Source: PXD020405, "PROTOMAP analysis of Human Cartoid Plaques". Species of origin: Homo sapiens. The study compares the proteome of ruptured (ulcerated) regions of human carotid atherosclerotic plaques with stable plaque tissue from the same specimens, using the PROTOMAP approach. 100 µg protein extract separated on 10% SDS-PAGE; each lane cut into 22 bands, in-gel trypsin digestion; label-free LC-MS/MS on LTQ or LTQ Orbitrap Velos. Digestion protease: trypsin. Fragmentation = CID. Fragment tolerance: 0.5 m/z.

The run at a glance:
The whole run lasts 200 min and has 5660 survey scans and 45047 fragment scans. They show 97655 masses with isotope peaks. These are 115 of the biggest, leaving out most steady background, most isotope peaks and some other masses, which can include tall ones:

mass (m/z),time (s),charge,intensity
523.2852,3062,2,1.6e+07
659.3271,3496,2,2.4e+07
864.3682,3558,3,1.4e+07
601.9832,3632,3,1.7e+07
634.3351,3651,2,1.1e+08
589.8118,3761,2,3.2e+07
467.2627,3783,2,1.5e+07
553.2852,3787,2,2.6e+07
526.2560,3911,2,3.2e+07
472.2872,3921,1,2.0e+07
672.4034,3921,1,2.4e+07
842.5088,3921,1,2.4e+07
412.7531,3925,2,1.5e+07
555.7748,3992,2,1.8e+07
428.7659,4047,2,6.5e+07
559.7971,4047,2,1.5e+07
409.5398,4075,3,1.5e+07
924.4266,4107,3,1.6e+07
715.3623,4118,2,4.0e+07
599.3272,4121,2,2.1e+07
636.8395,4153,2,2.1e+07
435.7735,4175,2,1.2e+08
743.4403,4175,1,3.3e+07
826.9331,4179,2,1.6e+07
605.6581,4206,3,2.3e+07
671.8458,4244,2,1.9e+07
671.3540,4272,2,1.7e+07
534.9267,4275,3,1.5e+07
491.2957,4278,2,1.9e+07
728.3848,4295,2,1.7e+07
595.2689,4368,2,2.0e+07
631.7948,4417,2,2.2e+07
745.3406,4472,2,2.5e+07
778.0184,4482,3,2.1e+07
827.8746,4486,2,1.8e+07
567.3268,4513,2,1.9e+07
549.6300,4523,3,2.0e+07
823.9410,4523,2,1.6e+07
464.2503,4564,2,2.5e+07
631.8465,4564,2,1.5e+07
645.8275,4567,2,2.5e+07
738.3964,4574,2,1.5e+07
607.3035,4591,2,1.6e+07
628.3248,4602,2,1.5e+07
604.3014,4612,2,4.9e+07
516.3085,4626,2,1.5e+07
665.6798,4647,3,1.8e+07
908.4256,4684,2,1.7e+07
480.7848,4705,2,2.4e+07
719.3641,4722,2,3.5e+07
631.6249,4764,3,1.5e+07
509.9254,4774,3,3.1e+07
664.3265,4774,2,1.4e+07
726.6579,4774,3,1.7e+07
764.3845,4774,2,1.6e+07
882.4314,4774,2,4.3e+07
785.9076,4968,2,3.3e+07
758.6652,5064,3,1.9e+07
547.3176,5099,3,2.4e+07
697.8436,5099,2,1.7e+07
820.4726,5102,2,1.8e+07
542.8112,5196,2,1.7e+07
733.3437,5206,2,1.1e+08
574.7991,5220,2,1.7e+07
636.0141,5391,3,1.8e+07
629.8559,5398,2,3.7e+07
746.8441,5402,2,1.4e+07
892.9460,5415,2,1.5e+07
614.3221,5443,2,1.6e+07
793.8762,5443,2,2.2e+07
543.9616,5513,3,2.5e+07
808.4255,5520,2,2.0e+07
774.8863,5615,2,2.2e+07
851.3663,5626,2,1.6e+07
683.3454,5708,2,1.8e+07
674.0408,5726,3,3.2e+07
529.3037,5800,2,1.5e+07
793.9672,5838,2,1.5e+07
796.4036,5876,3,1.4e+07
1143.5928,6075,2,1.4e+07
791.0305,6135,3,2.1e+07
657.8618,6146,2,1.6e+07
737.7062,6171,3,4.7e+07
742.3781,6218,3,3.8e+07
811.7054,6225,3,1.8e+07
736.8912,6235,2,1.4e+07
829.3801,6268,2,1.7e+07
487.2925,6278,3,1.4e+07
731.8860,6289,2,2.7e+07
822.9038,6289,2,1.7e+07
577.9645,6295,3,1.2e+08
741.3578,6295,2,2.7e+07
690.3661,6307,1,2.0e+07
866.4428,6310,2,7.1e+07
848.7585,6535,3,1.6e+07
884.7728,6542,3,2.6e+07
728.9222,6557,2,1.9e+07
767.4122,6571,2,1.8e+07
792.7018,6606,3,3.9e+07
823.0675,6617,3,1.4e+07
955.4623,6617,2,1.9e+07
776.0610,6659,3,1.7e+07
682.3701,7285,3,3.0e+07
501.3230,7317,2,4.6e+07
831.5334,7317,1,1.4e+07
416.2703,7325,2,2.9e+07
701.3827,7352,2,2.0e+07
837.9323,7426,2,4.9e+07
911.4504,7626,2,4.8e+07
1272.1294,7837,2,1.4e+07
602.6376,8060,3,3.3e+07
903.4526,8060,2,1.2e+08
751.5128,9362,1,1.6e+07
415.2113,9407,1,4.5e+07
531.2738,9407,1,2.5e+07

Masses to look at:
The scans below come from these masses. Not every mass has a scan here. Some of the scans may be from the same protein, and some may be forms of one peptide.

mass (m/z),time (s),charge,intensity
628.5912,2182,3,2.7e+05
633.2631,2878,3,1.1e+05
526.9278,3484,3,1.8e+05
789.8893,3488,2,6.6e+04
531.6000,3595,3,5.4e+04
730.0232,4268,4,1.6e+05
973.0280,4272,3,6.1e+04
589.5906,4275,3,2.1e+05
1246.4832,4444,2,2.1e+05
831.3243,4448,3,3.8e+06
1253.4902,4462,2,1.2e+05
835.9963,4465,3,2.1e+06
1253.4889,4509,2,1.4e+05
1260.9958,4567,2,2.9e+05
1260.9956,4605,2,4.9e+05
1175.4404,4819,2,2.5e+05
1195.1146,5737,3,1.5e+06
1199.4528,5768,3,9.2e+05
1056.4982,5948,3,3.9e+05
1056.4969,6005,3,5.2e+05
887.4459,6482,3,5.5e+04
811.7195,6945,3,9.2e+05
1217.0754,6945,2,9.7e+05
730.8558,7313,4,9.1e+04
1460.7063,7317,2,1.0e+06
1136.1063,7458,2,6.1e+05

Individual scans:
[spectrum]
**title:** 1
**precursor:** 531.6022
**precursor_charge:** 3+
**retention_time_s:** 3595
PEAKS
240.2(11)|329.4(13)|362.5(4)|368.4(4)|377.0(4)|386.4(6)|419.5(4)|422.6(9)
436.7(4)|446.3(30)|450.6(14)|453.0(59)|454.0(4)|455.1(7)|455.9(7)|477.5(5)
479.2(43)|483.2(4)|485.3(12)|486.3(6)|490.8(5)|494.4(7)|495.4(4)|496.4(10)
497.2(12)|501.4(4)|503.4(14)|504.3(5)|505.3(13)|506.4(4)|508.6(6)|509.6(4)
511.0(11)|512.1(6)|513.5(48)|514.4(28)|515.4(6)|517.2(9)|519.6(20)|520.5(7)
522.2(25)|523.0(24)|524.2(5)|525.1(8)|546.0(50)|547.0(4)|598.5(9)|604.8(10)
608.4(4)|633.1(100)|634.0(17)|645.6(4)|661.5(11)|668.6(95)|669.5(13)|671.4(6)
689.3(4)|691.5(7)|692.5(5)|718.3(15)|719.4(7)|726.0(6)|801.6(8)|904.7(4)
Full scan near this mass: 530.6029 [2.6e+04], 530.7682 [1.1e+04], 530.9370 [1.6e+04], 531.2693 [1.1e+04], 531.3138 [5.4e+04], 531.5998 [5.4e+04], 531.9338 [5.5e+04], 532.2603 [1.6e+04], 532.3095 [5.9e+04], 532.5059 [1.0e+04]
Peak identities:
- 453.0: y8++
- 517.2: y9++
- 546.0: y10++
- 633.1: y11++
- 422.6: y11+++
- 668.6: y12++
- 446.3: y12+++
- 718.3: y13++
- 479.2: y13+++
- 329.4: b4+
- 503.4: b5+
- 689.3: b7+
- 240.2: b3-H2O+
- 485.3: b5-H2O+
- 504.3: b5+ M+1
Proposed peptide: GTVAC[+71.0371]GEPPVVEHAR
Estimated confidence: fairly confident

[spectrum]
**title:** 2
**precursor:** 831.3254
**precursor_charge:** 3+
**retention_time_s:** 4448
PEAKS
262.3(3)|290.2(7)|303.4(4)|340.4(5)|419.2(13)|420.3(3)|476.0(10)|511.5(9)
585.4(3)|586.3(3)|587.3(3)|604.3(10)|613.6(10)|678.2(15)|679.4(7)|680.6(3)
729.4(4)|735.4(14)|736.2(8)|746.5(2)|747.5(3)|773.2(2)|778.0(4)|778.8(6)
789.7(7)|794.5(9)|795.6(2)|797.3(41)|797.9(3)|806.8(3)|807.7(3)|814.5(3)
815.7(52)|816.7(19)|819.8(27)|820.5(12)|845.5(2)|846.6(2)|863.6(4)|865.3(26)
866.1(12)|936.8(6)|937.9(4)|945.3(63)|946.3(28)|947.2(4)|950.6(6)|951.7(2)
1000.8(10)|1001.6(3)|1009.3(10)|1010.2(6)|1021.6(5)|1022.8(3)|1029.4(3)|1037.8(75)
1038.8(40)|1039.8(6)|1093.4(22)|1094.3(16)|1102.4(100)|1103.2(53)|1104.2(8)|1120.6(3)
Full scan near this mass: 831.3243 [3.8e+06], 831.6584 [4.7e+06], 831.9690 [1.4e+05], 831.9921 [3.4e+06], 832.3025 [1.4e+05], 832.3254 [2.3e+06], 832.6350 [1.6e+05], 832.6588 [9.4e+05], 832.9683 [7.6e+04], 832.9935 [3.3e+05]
Peak identities:
- 303.4: y2+
- 679.4: y5+
- 794.5: y6+
- 950.6: y8+
- 1021.6: y9+
- 511.5: y9++
- 613.6: y11++
- 678.2: y12++
- 815.7: y14++
- 865.3: y15++
- 945.3: y16++
- 1009.3: y17++
- 1037.8: y18++
- 1102.4: y19++
- 290.2: b2+
- 419.2: b3+
- 604.3: b5+
- 863.6: b7+
- 586.3: b5-H2O+
- 262.3: a2+
- 735.4: y13++ or y19+++
- 420.3: b3+ M+1
- 795.6: y6+ M+1
- 951.7: y8+ M+1
- 1022.8: y9+ M+1
Proposed peptide: C[+57.0215]EEGQC[+57.0215]VC[+57.0215]DEGFAGVDC[+57.0215]SEKR
Estimated confidence: confident

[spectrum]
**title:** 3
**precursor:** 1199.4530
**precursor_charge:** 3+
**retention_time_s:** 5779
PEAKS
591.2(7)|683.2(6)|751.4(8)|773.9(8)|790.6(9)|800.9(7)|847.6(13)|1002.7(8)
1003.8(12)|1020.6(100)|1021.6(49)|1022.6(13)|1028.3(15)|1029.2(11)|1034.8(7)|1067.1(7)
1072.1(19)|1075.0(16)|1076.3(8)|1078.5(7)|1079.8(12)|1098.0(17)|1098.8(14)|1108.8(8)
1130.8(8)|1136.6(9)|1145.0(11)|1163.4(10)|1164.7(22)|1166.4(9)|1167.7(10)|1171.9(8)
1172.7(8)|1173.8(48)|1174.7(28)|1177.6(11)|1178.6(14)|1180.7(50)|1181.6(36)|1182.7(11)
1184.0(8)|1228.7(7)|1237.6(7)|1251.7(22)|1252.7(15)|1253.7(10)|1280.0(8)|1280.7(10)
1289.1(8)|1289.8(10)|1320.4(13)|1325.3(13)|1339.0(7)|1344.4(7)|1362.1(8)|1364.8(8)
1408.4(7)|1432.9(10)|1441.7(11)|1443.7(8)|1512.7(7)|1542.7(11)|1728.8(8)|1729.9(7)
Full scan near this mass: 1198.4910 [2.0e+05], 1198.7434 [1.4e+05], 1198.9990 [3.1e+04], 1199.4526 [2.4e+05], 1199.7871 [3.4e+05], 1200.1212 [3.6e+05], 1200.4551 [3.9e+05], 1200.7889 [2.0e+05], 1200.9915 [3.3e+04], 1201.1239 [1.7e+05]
Peak identities: no assignments
Proposed peptide: not identified

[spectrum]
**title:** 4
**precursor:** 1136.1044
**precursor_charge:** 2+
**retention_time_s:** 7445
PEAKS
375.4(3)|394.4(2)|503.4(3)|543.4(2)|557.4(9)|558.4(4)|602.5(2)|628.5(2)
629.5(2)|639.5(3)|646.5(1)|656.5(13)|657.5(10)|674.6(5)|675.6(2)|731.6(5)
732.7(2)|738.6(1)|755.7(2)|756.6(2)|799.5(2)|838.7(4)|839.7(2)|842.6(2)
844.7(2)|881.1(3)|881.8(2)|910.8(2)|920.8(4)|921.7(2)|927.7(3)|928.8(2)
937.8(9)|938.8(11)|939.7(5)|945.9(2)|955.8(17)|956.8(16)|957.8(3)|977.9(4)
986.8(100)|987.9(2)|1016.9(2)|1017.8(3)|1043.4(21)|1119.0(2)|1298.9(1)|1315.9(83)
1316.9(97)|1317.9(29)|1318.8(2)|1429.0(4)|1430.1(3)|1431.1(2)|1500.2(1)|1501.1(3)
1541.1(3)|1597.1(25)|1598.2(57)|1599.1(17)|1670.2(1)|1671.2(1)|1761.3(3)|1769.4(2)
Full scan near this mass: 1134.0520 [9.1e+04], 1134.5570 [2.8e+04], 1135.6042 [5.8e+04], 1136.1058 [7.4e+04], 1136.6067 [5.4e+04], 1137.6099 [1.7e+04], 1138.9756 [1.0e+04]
Peak identities: no assignments
Proposed peptide: no confident match

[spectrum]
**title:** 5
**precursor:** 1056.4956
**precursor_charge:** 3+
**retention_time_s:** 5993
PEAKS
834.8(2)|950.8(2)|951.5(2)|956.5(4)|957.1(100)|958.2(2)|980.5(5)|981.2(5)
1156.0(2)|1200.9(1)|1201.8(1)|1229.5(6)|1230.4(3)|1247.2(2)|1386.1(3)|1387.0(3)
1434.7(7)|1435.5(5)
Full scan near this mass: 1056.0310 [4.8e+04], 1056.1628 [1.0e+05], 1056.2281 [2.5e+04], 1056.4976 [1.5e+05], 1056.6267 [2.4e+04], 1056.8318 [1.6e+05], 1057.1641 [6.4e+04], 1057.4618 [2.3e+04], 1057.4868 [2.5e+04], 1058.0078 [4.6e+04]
Peak identities:
- 1200.9: y10+
- 1434.7: y25++
- 957.1: y25+++
Proposed peptide: DLAPPSEPSESFQ[+0.9840]EHTVDGENQIVFTHR
Estimated confidence: doubtful
Alternative assignments: DLAPPSEPSESFQEHTVDGEN[+0.9840]QIVFTHR - doubtful; DLAPPSEPSESFQEHTVDGENQIVFTHR as its M+1 isotope - doubtful; DLAPPSEPSESFQEHTVDGENQ[+0.9840]IVFTHR - doubtful

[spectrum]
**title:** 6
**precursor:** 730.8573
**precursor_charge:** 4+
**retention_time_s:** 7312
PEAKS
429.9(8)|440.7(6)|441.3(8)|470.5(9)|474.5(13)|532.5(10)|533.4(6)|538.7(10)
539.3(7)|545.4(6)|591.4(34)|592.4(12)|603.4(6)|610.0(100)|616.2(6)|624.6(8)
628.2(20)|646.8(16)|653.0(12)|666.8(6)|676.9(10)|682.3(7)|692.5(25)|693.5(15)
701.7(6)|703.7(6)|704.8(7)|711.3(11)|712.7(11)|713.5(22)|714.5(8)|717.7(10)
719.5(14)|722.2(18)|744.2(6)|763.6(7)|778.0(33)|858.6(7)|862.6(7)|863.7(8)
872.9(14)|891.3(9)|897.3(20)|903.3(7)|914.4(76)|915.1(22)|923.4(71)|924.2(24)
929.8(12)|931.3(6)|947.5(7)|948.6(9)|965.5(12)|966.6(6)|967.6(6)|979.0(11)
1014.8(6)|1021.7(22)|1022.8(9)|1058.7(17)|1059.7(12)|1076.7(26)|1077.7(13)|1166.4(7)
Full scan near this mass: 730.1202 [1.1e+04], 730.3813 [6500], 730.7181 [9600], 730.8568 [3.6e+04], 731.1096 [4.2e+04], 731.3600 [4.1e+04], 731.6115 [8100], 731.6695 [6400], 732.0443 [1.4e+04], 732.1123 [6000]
Peak identities:
- 591.4: y5+
- 692.5: y6+
- 763.6: y7+
- 965.5: y9+
- 923.4: y17++
- 545.4: b6+
- 1076.7: b11+
- 701.7: b14++
- 872.9: b17++
- 858.6: b9-H2O+
- 1058.7: b11-H2O+
- 719.5: a8+
- 592.4: y5+ M+1
- 693.5: y6+ M+1
- 966.6: y9+ M+1
- 1059.7: b11-H2O+ M+1
- 1077.7: b11+ M+1
Proposed peptide: TISATATTEAEPEVDNLLVSDATPDGFR
Estimated confidence: fairly confident

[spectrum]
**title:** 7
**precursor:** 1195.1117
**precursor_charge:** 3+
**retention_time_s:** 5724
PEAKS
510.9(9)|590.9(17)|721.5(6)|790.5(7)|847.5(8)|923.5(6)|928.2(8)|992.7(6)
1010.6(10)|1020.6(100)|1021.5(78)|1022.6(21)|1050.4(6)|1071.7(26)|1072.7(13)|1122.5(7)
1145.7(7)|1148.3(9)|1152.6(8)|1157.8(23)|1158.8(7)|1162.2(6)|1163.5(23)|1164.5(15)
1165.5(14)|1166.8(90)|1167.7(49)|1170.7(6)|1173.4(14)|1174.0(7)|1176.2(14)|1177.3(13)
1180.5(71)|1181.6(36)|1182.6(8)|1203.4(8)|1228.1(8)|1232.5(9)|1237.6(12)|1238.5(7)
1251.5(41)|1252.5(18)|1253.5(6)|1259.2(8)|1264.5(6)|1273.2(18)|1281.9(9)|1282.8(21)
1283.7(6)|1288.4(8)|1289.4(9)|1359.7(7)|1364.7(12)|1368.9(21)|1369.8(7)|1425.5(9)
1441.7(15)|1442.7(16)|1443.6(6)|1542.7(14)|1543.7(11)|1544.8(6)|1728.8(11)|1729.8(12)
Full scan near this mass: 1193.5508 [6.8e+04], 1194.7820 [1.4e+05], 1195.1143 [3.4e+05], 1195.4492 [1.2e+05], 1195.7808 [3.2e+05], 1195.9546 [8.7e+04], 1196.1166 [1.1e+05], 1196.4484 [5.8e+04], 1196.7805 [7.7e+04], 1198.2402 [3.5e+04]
Peak identities:
- 721.5: y6+
- 923.5: y8+
- 1020.6: y9+
- 510.9: y9++
- 1180.5: y10+
- 590.9: y10++
- 1251.5: y11+
- 1364.7: y12+
- 1145.7: y20++
- 1174.0: y21++
- 1289.4: y23++
- 1425.5: y25++
- 847.5: b7+
- 1122.5: b9+
- 1237.6: b10+
- 1441.7: b12+
- 1542.7: b13+
- 1728.8: b15+
- 1166.8: b20++
- 1282.8: b22++
- 1163.5: y10-NH3+
- 1164.5: y10-NH3+ M+1
- 1181.6: y10+ M+1
- 1238.5: b10+ M+1
- 1252.5: y11+ M+1
- 1442.7: b12+ M+1
- 1543.7: b13+ M+1
- 1729.8: b15+ M+1
Proposed peptide: C[+57.0215]IDGQC[+57.0215]IC[+57.0215]DDGFTGEDC[+57.0215]SQ[+0.9840]LAC[+57.0215]PSDC[+57.0215]NDQGK
Estimated confidence: leaning
Alternative assignments: C[+57.0215]IDGQC[+57.0215]IC[+57.0215]DDGFTGEDC[+57.0215]SQLAC[+57.0215]PSDC[+57.0215]NDQGK as its M+1 isotope - doubtful

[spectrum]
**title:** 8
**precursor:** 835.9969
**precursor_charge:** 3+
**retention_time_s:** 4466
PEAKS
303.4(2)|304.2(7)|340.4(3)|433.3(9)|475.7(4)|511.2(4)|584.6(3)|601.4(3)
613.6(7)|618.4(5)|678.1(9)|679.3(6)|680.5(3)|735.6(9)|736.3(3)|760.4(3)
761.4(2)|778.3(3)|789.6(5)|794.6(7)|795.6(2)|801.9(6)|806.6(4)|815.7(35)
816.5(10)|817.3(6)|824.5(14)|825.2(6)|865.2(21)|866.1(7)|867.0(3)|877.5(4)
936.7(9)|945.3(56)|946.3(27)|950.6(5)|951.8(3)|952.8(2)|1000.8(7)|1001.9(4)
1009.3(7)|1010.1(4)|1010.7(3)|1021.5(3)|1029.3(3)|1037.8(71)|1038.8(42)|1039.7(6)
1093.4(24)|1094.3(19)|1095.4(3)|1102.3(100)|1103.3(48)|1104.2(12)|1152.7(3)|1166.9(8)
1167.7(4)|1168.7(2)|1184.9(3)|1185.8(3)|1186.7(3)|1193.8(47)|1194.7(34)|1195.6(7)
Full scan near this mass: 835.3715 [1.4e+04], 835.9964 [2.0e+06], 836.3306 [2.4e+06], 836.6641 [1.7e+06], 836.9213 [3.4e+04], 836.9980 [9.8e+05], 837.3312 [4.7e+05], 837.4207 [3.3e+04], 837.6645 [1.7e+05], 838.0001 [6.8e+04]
Against scan 2, this peptide measures about 14.01 Da heavier. Recurring here: that scan's y11++, y12++, y14++, y15++, y16++, y17++, y18++ and y19++. Shifted by that mass: that scan's b2+ to 304.2, b3+ to 433.3, b5+ to 618.4, b7+ to 877.5.
Peak identities:
- 303.4: y2+
- 794.6: y6+
- 950.6: y8+
- 613.6: y11++
- 678.1: y12++
- 735.6: y13++
- 815.7: y14++
- 865.2: y15++
- 945.3: y16++
- 1009.3: y17++
- 1037.8: y18++
- 1102.3: y19++
- 304.2: b2+
- 433.3: b3+
- 618.4: b5+
- 877.5: b7+
- 1152.7: b9+
- 601.4: b5-NH3+
- 760.4: b6-H2O+
- 1093.4: y19-H2O++ or b19-H2O++
- 795.6: y6+ M+1
Proposed peptide: C[+71.0371]EEGQC[+57.0215]VC[+57.0215]DEGFAGVDC[+57.0215]SEKR
Estimated confidence: leaning

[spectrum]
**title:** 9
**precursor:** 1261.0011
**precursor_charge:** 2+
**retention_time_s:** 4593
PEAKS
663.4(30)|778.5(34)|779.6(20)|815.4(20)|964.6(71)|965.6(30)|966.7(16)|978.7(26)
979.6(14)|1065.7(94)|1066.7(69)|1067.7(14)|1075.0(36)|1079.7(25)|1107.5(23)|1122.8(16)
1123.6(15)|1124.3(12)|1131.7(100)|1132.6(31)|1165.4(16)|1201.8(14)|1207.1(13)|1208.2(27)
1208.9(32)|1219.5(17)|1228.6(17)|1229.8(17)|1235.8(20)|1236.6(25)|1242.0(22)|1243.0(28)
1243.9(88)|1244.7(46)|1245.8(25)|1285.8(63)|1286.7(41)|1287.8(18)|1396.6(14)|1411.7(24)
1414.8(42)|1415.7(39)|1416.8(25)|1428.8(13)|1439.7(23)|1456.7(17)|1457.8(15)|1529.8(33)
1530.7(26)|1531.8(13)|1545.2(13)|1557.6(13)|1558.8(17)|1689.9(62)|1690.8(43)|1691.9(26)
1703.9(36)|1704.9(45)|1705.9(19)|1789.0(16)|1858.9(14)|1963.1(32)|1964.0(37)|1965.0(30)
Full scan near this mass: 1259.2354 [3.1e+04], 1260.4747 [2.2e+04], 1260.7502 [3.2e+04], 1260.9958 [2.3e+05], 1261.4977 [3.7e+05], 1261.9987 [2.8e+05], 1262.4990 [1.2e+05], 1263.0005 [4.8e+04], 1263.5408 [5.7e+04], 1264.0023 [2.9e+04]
Peak identities:
- 663.4: y5+
- 778.5: y6+
- 964.6: y8+
- 1065.7: y9+
- 1228.6: y10+
- 1285.8: y11+
- 1414.8: y12+
- 1529.8: y13+
- 1689.9: y14+
- 1789.0: y15+
- 1963.1: y16+
- 1131.7: y19++
- 1107.5: b9+
- 1236.6: b10+
- 1456.7: b12+
- 1557.6: b13+
- 1858.9: b16+
- 1122.8: y19-H2O++
- 815.4: b7-NH3+
- 1219.5: b10-NH3+
- 1439.7: b12-NH3+
- 1079.7: a9+
- 779.6: y6+ M+1
- 965.6: y8+ M+1
- 1066.7: y9+ M+1
- 1286.7: y11+ M+1
- 1415.7: y12+ M+1
- 1457.8: b12+ M+1
- 1530.7: y13+ M+1
- 1690.8: y14+ M+1
- 1964.0: y16+ M+1
Proposed peptide: C[+57.0215]VNGQC[+71.0371]VC[+57.0215]DEGYTGEDC[+57.0215]SQLR
Estimated confidence: fairly confident

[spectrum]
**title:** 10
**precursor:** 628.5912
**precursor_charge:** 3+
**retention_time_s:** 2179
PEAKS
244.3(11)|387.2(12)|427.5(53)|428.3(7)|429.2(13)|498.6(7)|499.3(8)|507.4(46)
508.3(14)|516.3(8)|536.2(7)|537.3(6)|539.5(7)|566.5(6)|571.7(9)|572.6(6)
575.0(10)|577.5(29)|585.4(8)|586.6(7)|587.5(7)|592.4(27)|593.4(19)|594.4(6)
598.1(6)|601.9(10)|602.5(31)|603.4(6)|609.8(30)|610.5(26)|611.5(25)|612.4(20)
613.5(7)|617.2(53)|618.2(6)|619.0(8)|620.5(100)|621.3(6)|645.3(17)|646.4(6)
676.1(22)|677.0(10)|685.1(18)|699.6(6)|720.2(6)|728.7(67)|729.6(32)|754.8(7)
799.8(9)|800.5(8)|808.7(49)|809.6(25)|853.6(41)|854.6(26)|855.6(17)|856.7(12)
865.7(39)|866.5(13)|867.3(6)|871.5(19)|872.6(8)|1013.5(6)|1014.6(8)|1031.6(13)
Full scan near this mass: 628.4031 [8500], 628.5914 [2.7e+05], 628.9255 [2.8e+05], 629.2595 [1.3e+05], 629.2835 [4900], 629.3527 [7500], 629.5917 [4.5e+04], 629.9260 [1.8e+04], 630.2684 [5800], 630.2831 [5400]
Peak identities:
- 585.4: y4+
- 699.6: y5+
- 853.6: y7+
- 1013.5: y8+
- 507.4: y8++
- 620.5: y10++
- 685.1: y11++
- 728.7: y12++
- 808.7: y13++
- 539.5: y13+++
- 865.7: y14++
- 577.5: y14+++
- 609.8: y15+++
- 429.2: b4+
- 645.3: b6+
- 871.5: b8+
- 1031.6: b9+
- 676.1: y11-H2O++
- 499.3: b5-NH3+
- 427.5: b8-H2O++ or y7++
- 646.4: b6+ M+1
- 854.6: y7+ M+1
- 872.6: b8+ M+1
Proposed peptide: GPNC[+57.0215]SEPEC[+57.0215]PGNC[+57.0215]HLR
Estimated confidence: confident

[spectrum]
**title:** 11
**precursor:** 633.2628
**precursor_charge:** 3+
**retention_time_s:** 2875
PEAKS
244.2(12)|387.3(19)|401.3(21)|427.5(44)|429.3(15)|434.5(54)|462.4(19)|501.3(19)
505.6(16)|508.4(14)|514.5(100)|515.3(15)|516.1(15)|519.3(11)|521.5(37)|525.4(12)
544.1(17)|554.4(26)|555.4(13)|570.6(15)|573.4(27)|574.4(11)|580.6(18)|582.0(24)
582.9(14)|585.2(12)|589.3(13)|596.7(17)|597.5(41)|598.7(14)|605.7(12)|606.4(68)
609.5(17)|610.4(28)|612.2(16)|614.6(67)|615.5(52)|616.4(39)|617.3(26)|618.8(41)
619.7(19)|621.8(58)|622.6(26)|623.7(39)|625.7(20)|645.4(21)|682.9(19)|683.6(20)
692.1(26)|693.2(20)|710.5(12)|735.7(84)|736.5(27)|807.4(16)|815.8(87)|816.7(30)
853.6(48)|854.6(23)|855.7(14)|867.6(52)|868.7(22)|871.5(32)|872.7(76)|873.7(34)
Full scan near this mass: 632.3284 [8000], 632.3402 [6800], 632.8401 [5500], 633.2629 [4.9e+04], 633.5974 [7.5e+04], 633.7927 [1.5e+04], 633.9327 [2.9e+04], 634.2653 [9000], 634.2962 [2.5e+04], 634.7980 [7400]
Peak identities:
- 867.6: y7+
- 514.5: y8++
- 692.1: y11++
- 735.7: y12++
- 815.8: y13++
- 872.7: y14++
- 614.6: y15+++
- 429.3: b4+
- 645.4: b6+
- 871.5: b8+
- 868.7: y7+ M+1
Proposed peptide: GPNC[+57.0215]SEPEC[+57.0215]PGNC[+71.0371]HLR
Estimated confidence: doubtful

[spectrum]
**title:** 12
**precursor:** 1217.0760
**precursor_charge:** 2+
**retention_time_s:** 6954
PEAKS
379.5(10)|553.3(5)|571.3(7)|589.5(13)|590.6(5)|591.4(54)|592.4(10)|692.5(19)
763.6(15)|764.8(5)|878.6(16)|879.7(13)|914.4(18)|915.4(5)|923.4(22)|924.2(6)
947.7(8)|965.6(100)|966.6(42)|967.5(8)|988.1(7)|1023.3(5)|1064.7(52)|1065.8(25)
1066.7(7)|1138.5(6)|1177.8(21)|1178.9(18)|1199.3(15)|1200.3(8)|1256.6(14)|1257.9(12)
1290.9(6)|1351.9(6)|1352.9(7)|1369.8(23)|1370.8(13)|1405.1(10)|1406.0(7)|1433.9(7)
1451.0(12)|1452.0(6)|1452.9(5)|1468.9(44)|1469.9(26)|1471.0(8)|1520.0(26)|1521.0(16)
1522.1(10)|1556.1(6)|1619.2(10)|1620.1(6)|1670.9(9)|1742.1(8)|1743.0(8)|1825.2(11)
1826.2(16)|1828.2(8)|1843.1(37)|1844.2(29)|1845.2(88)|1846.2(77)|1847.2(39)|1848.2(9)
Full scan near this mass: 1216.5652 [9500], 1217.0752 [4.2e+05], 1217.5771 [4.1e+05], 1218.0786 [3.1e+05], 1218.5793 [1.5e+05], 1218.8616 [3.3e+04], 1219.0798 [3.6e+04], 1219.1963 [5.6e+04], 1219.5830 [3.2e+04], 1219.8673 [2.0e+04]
Peak identities:
- 379.5: y3+
- 591.4: y5+
- 692.5: y6+
- 763.6: y7+
- 878.6: y8+
- 965.6: y9+
- 1064.7: y10+
- 1177.8: y11+
- 1290.9: y12+
- 1405.1: y13+
- 1520.0: y14+
- 1845.2: y17+
- 923.4: y17++
- 1023.3: y19++
- 1138.5: y21++
- 1256.6: b12+
- 1369.8: b13+
- 1468.9: b14+
- 1556.1: b15+
- 1670.9: b16+
- 1742.1: b17+
- 1843.1: b18+
- 947.7: y9-H2O+
- 1828.2: y17-NH3+
- 571.3: b6-H2O+
- 1351.9: b13-H2O+
- 1352.9: b13-NH3+
- 1451.0: b14-H2O+
- 589.5: b6+ or y11++
- 914.4: y17-H2O++ or b9+
- 592.4: y5+ M+1
- 764.8: y7+ M+1
- 966.6: y9+ M+1
- 1065.8: y10+ M+1
- 1178.9: y11+ M+1
- 1370.8: b13+ M+1
- 1406.0: y13+ M+1
- 1469.9: b14+ M+1
- 1521.0: y14+ M+1
- 1743.0: b17+ M+1
- 1844.2: b18+ M+1
- 1846.2: y17+ M+1
Proposed peptide: ASTEAEPEVDNLLVSDATPDGFR
Estimated confidence: confident

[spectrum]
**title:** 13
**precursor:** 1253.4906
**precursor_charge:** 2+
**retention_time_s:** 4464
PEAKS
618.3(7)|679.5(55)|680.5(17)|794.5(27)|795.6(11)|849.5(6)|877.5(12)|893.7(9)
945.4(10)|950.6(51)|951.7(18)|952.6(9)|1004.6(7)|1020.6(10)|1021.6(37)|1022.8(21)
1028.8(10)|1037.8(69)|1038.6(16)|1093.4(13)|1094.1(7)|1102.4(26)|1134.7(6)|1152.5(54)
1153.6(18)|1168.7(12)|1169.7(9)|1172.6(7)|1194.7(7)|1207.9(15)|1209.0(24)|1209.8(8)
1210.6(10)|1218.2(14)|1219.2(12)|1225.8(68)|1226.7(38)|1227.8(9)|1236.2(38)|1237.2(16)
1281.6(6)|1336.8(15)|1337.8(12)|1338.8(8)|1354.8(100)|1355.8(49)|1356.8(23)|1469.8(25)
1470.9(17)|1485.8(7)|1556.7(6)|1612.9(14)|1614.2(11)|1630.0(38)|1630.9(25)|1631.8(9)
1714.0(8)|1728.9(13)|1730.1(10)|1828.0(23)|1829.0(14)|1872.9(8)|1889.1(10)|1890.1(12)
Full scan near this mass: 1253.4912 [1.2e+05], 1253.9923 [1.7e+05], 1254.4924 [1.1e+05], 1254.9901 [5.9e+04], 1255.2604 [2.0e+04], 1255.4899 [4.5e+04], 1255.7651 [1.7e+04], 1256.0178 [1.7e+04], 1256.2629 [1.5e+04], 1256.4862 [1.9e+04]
Compared with scan 2, the neutral mass is about 14.01 Da heavier. The peaks in common include scan 2's y5+, y6+, y8+, y9+, y18++ and y19++. Shifted by that mass: scan 2's b5+ to 618.3, b7+ to 877.5.
Peak identities:
- 679.5: y5+
- 794.5: y6+
- 893.7: y7+
- 950.6: y8+
- 1021.6: y9+
- 1168.7: y10+
- 1225.8: y11+
- 1354.8: y12+
- 1469.8: y13+
- 1630.0: y14+
- 1728.9: y15+
- 1037.8: y18++
- 1102.4: y19++
- 618.3: b5+
- 877.5: b7+
- 1152.5: b9+
- 1281.6: b10+
- 1485.8: b12+
- 1556.7: b13+
- 1828.0: b16+
- 1004.6: y9-NH3+
- 1336.8: y12-H2O+
- 1612.9: y14-NH3+
- 1020.6: b8-NH3+
- 1134.7: b9-H2O+
- 849.5: a7+
- 680.5: y5+ M+1
- 795.6: y6+ M+1
- 951.7: y8+ M+1
- 1022.8: y9+ M+1
- 1153.6: b9+ M+1
- 1169.7: y10+ M+1
- 1226.7: y11+ M+1
- 1337.8: y12-H2O+ M+1
- 1355.8: y12+ M+1
- 1470.9: y13+ M+1
- 1630.9: y14+ M+1
- 1730.1: y15+ M+1
- 1829.0: b16+ M+1
Proposed peptide: C[+57.0215]E[+14.0157]EGQC[+57.0215]VC[+57.0215]DEGFAGVDC[+57.0215]SEKR
Estimated confidence: leaning
Alternative assignments: C[+57.0215]EE[+14.0157]GQC[+57.0215]VC[+57.0215]DEGFAGVDC[+57.0215]SEKR - doubtful

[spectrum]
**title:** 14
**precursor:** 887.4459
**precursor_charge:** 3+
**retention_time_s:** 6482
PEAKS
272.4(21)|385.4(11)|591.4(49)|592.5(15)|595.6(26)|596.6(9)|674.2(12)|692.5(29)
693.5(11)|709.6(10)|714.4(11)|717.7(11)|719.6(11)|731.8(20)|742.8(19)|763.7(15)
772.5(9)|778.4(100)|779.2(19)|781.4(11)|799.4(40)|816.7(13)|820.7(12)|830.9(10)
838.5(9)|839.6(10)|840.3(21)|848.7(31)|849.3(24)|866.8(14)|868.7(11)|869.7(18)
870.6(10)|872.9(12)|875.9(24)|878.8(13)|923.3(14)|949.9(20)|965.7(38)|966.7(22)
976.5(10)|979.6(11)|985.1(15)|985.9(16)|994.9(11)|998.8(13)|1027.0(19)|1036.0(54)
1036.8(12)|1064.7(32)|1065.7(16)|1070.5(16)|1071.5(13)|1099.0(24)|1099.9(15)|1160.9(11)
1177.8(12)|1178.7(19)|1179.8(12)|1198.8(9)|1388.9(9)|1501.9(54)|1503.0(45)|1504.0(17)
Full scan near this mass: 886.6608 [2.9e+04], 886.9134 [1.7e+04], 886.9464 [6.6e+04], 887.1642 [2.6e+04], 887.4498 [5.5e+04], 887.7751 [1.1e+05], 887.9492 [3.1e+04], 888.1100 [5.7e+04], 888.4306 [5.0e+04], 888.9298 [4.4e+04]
Compared with scan 12, the neutral mass is about 227.18 Da heavier. Recurring here: scan 12's y5+, y6+, y7+, y8+, y9+, y10+, y11+ and y17++.
Peak identities:
- 591.4: y5+
- 692.5: y6+
- 763.7: y7+
- 878.8: y8+
- 965.7: y9+
- 1064.7: y10+
- 1177.8: y11+
- 923.3: y17++
- 816.7: b8+
- 742.8: b14++
- 799.4: b15++
- 848.7: b16++
- 949.9: b18++
- 985.1: b19++
- 1036.0: b20++
- 839.6: b16-H2O++
- 592.5: y5+ M+1
- 693.5: y6+ M+1
- 966.7: y9+ M+1
- 1065.7: y10+ M+1
Proposed peptide: VKASTEAEPEVDNLLVSDATPDGFR
Estimated confidence: fairly confident

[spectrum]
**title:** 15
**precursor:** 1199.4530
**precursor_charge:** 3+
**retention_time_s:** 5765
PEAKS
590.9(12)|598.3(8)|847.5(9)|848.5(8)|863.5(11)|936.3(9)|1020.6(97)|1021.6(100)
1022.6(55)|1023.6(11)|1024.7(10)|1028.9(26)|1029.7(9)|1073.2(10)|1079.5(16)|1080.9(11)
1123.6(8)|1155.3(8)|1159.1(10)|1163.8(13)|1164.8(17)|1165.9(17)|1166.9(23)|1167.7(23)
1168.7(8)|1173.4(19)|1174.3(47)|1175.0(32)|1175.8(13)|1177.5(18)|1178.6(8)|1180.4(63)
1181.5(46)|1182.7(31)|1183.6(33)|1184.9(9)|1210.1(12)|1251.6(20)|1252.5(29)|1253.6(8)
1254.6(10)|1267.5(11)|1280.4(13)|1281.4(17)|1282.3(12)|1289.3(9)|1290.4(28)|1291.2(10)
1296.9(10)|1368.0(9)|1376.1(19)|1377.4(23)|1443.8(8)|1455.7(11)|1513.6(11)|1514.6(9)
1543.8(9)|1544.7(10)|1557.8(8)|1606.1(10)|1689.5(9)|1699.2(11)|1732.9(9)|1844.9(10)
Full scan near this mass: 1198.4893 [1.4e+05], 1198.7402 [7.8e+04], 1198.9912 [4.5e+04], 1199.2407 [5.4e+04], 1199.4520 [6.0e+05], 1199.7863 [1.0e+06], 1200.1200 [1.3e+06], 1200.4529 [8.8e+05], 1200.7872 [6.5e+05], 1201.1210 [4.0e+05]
Peak identities:
- 1020.6: y9+
- 1180.4: y10+
- 590.9: y10++
- 847.5: b7+
- 1455.7: b12+
- 1289.3: b22++
- 1173.4: y21++ or b20++
- 1251.6: y11+ or b10+
- 1181.5: y10+ M+1
Proposed peptide: C[+57.0215]IDGQC[+57.0215]IC[+71.0371]DDGFTGEDC[+57.0215]SQLAC[+57.0215]PSDC[+57.0215]NDQGK
Estimated confidence: doubtful

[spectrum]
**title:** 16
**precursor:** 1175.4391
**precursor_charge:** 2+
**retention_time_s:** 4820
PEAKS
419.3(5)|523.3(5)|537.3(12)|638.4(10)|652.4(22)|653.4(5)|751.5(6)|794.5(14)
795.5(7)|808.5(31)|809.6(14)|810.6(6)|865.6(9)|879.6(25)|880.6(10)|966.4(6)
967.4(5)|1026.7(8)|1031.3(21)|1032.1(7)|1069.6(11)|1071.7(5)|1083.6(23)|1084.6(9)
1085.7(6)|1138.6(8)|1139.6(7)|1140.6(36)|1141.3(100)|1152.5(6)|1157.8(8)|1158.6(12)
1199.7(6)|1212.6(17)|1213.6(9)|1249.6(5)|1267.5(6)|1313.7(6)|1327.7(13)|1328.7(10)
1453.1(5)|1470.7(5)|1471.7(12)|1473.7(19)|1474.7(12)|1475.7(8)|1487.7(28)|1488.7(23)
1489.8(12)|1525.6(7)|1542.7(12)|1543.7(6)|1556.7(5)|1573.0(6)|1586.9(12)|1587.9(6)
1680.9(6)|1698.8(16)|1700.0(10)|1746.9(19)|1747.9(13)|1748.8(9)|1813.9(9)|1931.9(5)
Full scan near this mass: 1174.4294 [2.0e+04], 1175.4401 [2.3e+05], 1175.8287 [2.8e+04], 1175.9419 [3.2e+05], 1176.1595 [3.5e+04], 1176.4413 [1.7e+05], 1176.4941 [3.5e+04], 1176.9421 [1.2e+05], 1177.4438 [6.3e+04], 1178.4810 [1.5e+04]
Peak identities: no assignments
Proposed peptide: unassigned

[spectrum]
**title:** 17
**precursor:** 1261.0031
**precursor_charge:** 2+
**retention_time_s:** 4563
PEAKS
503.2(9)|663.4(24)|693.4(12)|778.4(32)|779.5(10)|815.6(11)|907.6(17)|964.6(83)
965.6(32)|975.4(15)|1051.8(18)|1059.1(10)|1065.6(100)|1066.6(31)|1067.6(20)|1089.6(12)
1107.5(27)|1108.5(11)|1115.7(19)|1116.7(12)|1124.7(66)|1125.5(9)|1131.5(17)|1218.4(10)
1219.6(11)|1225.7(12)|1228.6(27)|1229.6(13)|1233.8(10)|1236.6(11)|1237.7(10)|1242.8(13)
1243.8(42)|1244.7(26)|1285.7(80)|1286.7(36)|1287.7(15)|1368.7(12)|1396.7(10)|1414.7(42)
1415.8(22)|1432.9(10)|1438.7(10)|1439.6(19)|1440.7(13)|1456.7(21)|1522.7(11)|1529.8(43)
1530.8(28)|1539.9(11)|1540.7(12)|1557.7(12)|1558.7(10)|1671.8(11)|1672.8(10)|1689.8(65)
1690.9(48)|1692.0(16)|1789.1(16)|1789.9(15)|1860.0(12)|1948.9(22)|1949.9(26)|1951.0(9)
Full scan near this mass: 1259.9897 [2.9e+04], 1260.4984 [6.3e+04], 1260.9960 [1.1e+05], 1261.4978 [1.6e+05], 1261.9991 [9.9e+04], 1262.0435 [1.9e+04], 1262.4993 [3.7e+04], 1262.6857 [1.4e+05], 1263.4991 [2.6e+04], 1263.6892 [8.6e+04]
The same precursor as scan 9. A modification may sit on another residue here, which would move the fragments between the two sites. The peaks in common include that scan's y6+, y8+, y9+, y10+, y11+, y12+, y13+ and y14+.
Peak identities:
- 663.4: y5+
- 778.4: y6+
- 907.6: y7+
- 964.6: y8+
- 1065.6: y9+
- 1228.6: y10+
- 1285.7: y11+
- 1414.7: y12+
- 1529.8: y13+
- 1689.8: y14+
- 1948.9: y16+
- 1124.7: y19++
- 1107.5: b9+
- 1236.6: b10+
- 1456.7: b12+
- 1557.7: b13+
- 1396.7: y12-H2O+
- 1671.8: y14-H2O+
- 1115.7: y19-H2O++
- 975.4: b8-NH3+
- 1089.6: b9-H2O+
- 1219.6: b10-NH3+
- 1438.7: b12-H2O+
- 1439.6: b12-NH3+
- 1540.7: b13-NH3+
- 779.5: y6+ M+1
- 965.6: y8+ M+1
- 1066.6: y9+ M+1
- 1108.5: b9+ M+1
- 1229.6: y10+ M+1
- 1237.7: b10+ M+1
- 1286.7: y11+ M+1
- 1415.8: y12+ M+1
- 1440.7: b12-NH3+ M+1
- 1530.8: y13+ M+1
- 1558.7: b13+ M+1
- 1690.9: y14+ M+1
- 1949.9: y16+ M+1
Proposed peptide: C[+71.0371]VNGQC[+57.0215]VC[+57.0215]DEGYTGEDC[+57.0215]SQLR
Estimated confidence: leaning

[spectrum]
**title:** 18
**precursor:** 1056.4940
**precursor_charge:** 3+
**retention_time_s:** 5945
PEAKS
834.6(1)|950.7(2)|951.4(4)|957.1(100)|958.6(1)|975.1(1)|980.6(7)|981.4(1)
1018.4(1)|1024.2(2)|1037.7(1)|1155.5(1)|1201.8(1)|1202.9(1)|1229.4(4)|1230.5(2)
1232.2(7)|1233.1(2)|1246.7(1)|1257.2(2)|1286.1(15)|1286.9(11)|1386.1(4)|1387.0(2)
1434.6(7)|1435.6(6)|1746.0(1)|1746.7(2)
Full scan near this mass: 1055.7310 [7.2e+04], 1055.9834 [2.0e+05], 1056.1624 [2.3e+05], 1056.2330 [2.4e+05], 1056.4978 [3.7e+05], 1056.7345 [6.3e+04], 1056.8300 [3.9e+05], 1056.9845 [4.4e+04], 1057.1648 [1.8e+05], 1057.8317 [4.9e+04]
Peak identities:
- 1386.1: y24++
- 1434.6: y25++
- 957.1: y25+++
- 980.6: y26+++
Proposed peptide: DLAPPSEPSESFQEHTVDGEN[+0.9840]QIVFTHR
Estimated confidence: doubtful
Alternative assignments: DLAPPSEPSESFQ[+0.9840]EHTVDGENQIVFTHR - doubtful; DLAPPSEPSESFQEHTVDGENQ[+0.9840]IVFTHR - doubtful

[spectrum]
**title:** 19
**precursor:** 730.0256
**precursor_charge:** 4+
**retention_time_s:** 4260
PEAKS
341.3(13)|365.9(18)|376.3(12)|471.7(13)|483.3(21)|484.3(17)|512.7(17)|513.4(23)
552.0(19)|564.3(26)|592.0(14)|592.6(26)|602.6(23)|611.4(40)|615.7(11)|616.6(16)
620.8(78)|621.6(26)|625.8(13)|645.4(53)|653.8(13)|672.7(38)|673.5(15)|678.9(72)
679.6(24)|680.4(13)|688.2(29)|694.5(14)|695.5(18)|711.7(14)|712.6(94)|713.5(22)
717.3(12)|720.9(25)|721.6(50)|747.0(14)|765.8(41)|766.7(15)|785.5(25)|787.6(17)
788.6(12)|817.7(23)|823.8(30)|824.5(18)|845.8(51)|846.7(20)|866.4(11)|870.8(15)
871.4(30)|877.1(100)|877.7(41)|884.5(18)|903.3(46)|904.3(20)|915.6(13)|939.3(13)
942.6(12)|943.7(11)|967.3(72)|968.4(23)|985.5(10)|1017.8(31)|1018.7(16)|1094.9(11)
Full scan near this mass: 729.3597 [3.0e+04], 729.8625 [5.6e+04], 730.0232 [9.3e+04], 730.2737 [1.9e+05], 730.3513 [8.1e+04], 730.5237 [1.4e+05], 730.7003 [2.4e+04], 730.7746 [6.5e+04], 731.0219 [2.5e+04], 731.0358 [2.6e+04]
Peak identities:
- 513.4: y5+
- 765.8: y14++
- 845.8: y15++
- 903.3: y16++
- 1017.8: y19++
- 678.9: y19+++
- 877.1: y24+++
- 985.5: b8+
- 967.3: y18++ or b8-H2O+
Proposed peptide: C[+57.0215]EC[+57.0215]DDGFTGADC[+57.0215]GELKC[+57.0215]PN[+0.9840]GC[+57.0215]SGHGR
Estimated confidence: fairly confident

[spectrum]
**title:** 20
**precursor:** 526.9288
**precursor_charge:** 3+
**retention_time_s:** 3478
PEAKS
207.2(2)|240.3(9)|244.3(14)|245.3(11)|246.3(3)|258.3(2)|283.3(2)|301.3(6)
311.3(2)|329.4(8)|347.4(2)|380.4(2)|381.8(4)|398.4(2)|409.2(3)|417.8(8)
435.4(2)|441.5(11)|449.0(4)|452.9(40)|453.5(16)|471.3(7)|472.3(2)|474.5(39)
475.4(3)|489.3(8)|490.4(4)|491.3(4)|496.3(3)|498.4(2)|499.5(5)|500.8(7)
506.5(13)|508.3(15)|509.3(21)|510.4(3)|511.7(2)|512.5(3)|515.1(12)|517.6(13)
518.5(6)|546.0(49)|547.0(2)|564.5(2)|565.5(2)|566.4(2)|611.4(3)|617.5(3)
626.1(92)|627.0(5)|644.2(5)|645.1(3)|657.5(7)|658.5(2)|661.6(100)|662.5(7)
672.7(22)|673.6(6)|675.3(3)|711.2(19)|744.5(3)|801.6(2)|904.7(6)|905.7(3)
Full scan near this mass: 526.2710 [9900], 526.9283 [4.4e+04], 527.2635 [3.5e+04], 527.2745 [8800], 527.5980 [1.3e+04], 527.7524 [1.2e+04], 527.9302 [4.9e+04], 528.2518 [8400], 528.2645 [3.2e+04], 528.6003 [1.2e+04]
Relative to scan 1, the neutral mass is about 14.02 Da lighter. Shared peaks include scan 1's b4+, y8++, y9++ and y10++. Moved by the same mass, divided by the ion's charge: scan 1's b5+ to 489.3, b7+ to 675.3, y11++ to 626.1, y11+++ to 417.8, y12++ to 661.6.
Peak identities:
- 512.5: y4+
- 611.4: y5+
- 904.7: y8+
- 452.9: y8++
- 517.6: y9++
- 546.0: y10++
- 626.1: y11++
- 417.8: y11+++
- 661.6: y12++
- 441.5: y12+++
- 711.2: y13++
- 474.5: y13+++
- 258.3: b3+
- 329.4: b4+
- 489.3: b5+
- 675.3: b7+
- 240.3: b3-H2O+
- 508.3: y14+++ or y9-H2O++
- 905.7: y8+ M+1
Proposed peptide: GTVAC[+57.0215]GEPPVVEHAR
Estimated confidence: confident

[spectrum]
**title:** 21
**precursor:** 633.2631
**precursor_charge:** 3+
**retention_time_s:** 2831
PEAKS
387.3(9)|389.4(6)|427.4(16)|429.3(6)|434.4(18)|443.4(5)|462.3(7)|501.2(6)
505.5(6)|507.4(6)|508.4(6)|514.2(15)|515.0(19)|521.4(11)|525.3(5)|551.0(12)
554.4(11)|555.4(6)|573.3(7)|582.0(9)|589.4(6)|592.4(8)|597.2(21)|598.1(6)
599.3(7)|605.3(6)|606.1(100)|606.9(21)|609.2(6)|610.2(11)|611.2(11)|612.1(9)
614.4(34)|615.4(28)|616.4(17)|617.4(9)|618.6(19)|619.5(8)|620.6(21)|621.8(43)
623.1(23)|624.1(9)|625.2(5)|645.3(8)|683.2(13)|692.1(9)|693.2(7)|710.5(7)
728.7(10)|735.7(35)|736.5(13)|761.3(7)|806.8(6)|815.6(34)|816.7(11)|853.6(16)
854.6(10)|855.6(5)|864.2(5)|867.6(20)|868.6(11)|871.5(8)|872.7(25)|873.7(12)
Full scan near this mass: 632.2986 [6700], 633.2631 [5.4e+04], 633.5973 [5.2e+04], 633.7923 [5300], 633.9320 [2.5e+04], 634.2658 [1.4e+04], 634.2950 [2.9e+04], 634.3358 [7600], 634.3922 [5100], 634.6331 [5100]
Compared with scan 10, this peptide measures about 14.02 Da heavier. Recurring here: scan 10's b4+, b6+ and b8+. Shifted by that mass, divided by the ion's charge: scan 10's y4+ to 599.3, y7+ to 867.6, y8++ to 514.2, y11++ to 692.1, y12++ to 735.7.
Peak identities:
- 599.3: y4+
- 867.6: y7+
- 434.4: y7++
- 514.2: y8++
- 692.1: y11++
- 735.7: y12++
- 815.6: y13++
- 872.7: y14++
- 614.4: y15+++
- 429.3: b4+
- 645.3: b6+
- 871.5: b8+
- 868.6: y7+ M+1
Proposed peptide: GPNC[+57.0215]SEPEC[+57.0215]PGNC[+71.0371]HLR
Estimated confidence: leaning

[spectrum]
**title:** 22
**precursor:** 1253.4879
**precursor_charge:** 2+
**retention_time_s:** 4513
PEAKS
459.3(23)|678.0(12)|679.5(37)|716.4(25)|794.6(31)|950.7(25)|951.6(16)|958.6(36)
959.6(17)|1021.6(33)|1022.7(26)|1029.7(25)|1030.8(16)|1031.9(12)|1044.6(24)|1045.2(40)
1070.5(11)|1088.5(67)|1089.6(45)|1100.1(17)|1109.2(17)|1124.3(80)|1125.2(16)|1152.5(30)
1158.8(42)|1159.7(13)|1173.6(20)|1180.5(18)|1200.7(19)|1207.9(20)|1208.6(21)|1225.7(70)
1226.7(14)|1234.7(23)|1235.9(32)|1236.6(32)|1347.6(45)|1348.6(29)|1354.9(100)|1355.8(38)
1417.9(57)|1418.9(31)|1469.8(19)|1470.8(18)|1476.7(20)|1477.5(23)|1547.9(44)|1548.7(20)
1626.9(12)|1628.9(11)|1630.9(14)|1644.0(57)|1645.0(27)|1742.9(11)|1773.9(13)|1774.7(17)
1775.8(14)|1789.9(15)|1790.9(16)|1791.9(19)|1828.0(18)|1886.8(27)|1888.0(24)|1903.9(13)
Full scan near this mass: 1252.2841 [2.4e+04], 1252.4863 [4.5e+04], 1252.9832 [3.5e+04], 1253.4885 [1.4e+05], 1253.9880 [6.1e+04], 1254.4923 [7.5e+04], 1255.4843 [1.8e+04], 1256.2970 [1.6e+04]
Relative to scan 2, this peptide measures about 14.01 Da heavier. The peaks in common include that scan's y5+, y6+, y8+, y9+ and y12++. Moved by the same mass, divided by the ion's charge: scan 2's y18++ to 1044.6, y19++ to 1109.2.
Peak identities:
- 679.5: y5+
- 794.6: y6+
- 950.7: y8+
- 1021.6: y9+
- 1225.7: y11+
- 1354.9: y12+
- 678.0: y12++
- 1469.8: y13+
- 1644.0: y14+
- 1742.9: y15+
- 1044.6: y18++
- 1109.2: y19++
- 1173.6: y20++
- 1152.5: b9+
- 1208.6: y11-NH3+
- 1626.9: y14-NH3+
- 1100.1: y19-H2O++
- 459.3: b4-NH3+
- 951.6: y8+ M+1
- 1022.7: y9+ M+1
- 1226.7: y11+ M+1
- 1355.8: y12+ M+1
- 1470.8: y13+ M+1
- 1645.0: y14+ M+1
Proposed peptide: C[+57.0215]EEGQC[+57.0215]VC[+71.0371]DEGFAGVDC[+57.0215]SEKR
Estimated confidence: fairly confident

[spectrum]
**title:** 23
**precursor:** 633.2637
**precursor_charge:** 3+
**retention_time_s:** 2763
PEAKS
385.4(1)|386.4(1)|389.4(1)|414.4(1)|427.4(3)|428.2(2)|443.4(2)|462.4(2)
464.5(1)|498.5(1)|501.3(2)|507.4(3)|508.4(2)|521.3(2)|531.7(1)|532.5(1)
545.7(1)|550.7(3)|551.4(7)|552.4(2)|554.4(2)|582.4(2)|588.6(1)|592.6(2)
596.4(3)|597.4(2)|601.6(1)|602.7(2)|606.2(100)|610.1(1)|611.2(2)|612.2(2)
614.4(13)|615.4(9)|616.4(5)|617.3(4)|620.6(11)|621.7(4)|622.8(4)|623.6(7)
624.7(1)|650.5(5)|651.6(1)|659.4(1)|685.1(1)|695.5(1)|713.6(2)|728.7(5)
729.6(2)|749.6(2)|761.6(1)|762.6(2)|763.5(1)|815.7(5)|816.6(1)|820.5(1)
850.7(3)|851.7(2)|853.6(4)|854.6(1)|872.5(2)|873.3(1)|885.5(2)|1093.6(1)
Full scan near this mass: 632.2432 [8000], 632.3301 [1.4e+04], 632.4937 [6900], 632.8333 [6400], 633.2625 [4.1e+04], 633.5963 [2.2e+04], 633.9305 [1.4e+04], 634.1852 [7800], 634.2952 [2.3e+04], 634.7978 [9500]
Peak identities:
- 427.4: y7++
- 507.4: y8++
- 620.6: y10++
- 614.4: y15+++
Proposed peptide: GPNC[+71.0371]SEPEC[+57.0215]PGNC[+57.0215]HLR
Estimated confidence: tentative

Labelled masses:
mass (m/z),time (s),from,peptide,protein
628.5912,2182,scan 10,GPNC[+57.0215]SEPEC[+57.0215]PGNC[+57.0215]HLR,TNC
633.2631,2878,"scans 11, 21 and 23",GPNC[+57.0215]SEPEC[+57.0215]PGNC[+71.0371]HLR (uncertain),"TNC, if the peptide is right"
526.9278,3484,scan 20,GTVAC[+57.0215]GEPPVVEHAR,ACAN
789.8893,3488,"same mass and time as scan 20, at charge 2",GTVAC[+57.0215]GEPPVVEHAR,ACAN
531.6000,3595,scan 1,GTVAC[+71.0371]GEPPVVEHAR,ACAN
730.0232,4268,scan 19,C[+57.0215]EC[+57.0215]DDGFTGADC[+57.0215]GELKC[+57.0215]PN[+0.9840]GC[+57.0215]SGHGR,TNC
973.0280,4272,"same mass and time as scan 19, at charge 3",C[+57.0215]EC[+57.0215]DDGFTGADC[+57.0215]GELKC[+57.0215]PN[+0.9840]GC[+57.0215]SGHGR,TNC
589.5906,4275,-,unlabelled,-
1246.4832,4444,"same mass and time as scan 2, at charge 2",C[+57.0215]EEGQC[+57.0215]VC[+57.0215]DEGFAGVDC[+57.0215]SEKR,TNC
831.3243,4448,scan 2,C[+57.0215]EEGQC[+57.0215]VC[+57.0215]DEGFAGVDC[+57.0215]SEKR,TNC
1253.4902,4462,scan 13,C[+57.0215]E[+14.0157]EGQC[+57.0215]VC[+57.0215]DEGFAGVDC[+57.0215]SEKR (site uncertain),TNC
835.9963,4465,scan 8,C[+71.0371]EEGQC[+57.0215]VC[+57.0215]DEGFAGVDC[+57.0215]SEKR (uncertain),"TNC, if the peptide is right"
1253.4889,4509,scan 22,C[+57.0215]EEGQC[+57.0215]VC[+71.0371]DEGFAGVDC[+57.0215]SEKR,TNC
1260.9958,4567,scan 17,C[+71.0371]VNGQC[+57.0215]VC[+57.0215]DEGYTGEDC[+57.0215]SQLR (uncertain),"TNC, if the peptide is right"
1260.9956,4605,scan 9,C[+57.0215]VNGQC[+71.0371]VC[+57.0215]DEGYTGEDC[+57.0215]SQLR,TNC
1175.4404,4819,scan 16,unlabelled,-
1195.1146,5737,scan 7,C[+57.0215]IDGQC[+57.0215]IC[+57.0215]DDGFTGEDC[+57.0215]SQ[+0.9840]LAC[+57.0215]PSDC[+57.0215]NDQGK (uncertain),TNC
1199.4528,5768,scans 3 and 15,C[+57.0215]IDGQC[+57.0215]IC[+71.0371]DDGFTGEDC[+57.0215]SQLAC[+57.0215]PSDC[+57.0215]NDQGK (only a guess),"TNC, if the peptide is right"
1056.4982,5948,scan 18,DLAPPSEPSESFQEHTVDGEN[+0.9840]QIVFTHR (only a guess),"TNC, if the peptide is right"
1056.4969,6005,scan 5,DLAPPSEPSESFQ[+0.9840]EHTVDGENQIVFTHR (only a guess),"TNC, if the peptide is right"
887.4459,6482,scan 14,VKASTEAEPEVDNLLVSDATPDGFR,a variant or close relative of TNC
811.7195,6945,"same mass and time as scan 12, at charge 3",ASTEAEPEVDNLLVSDATPDGFR,a variant or close relative of TNC
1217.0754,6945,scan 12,ASTEAEPEVDNLLVSDATPDGFR,a variant or close relative of TNC
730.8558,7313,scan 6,TISATATTEAEPEVDNLLVSDATPDGFR,a variant or close relative of TNC
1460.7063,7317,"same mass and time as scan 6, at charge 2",TISATATTEAEPEVDNLLVSDATPDGFR,a variant or close relative of TNC
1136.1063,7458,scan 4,unlabelled,-

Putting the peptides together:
- Scans 2, 6, 7, 9, 10, 12, 13, 14, 19 and 22: 8 peptides of Tenascin (TNC, P24821) or of its close relatives. Scans 5, 8, 11, 15, 17, 18, 21 and 23 may belong here too.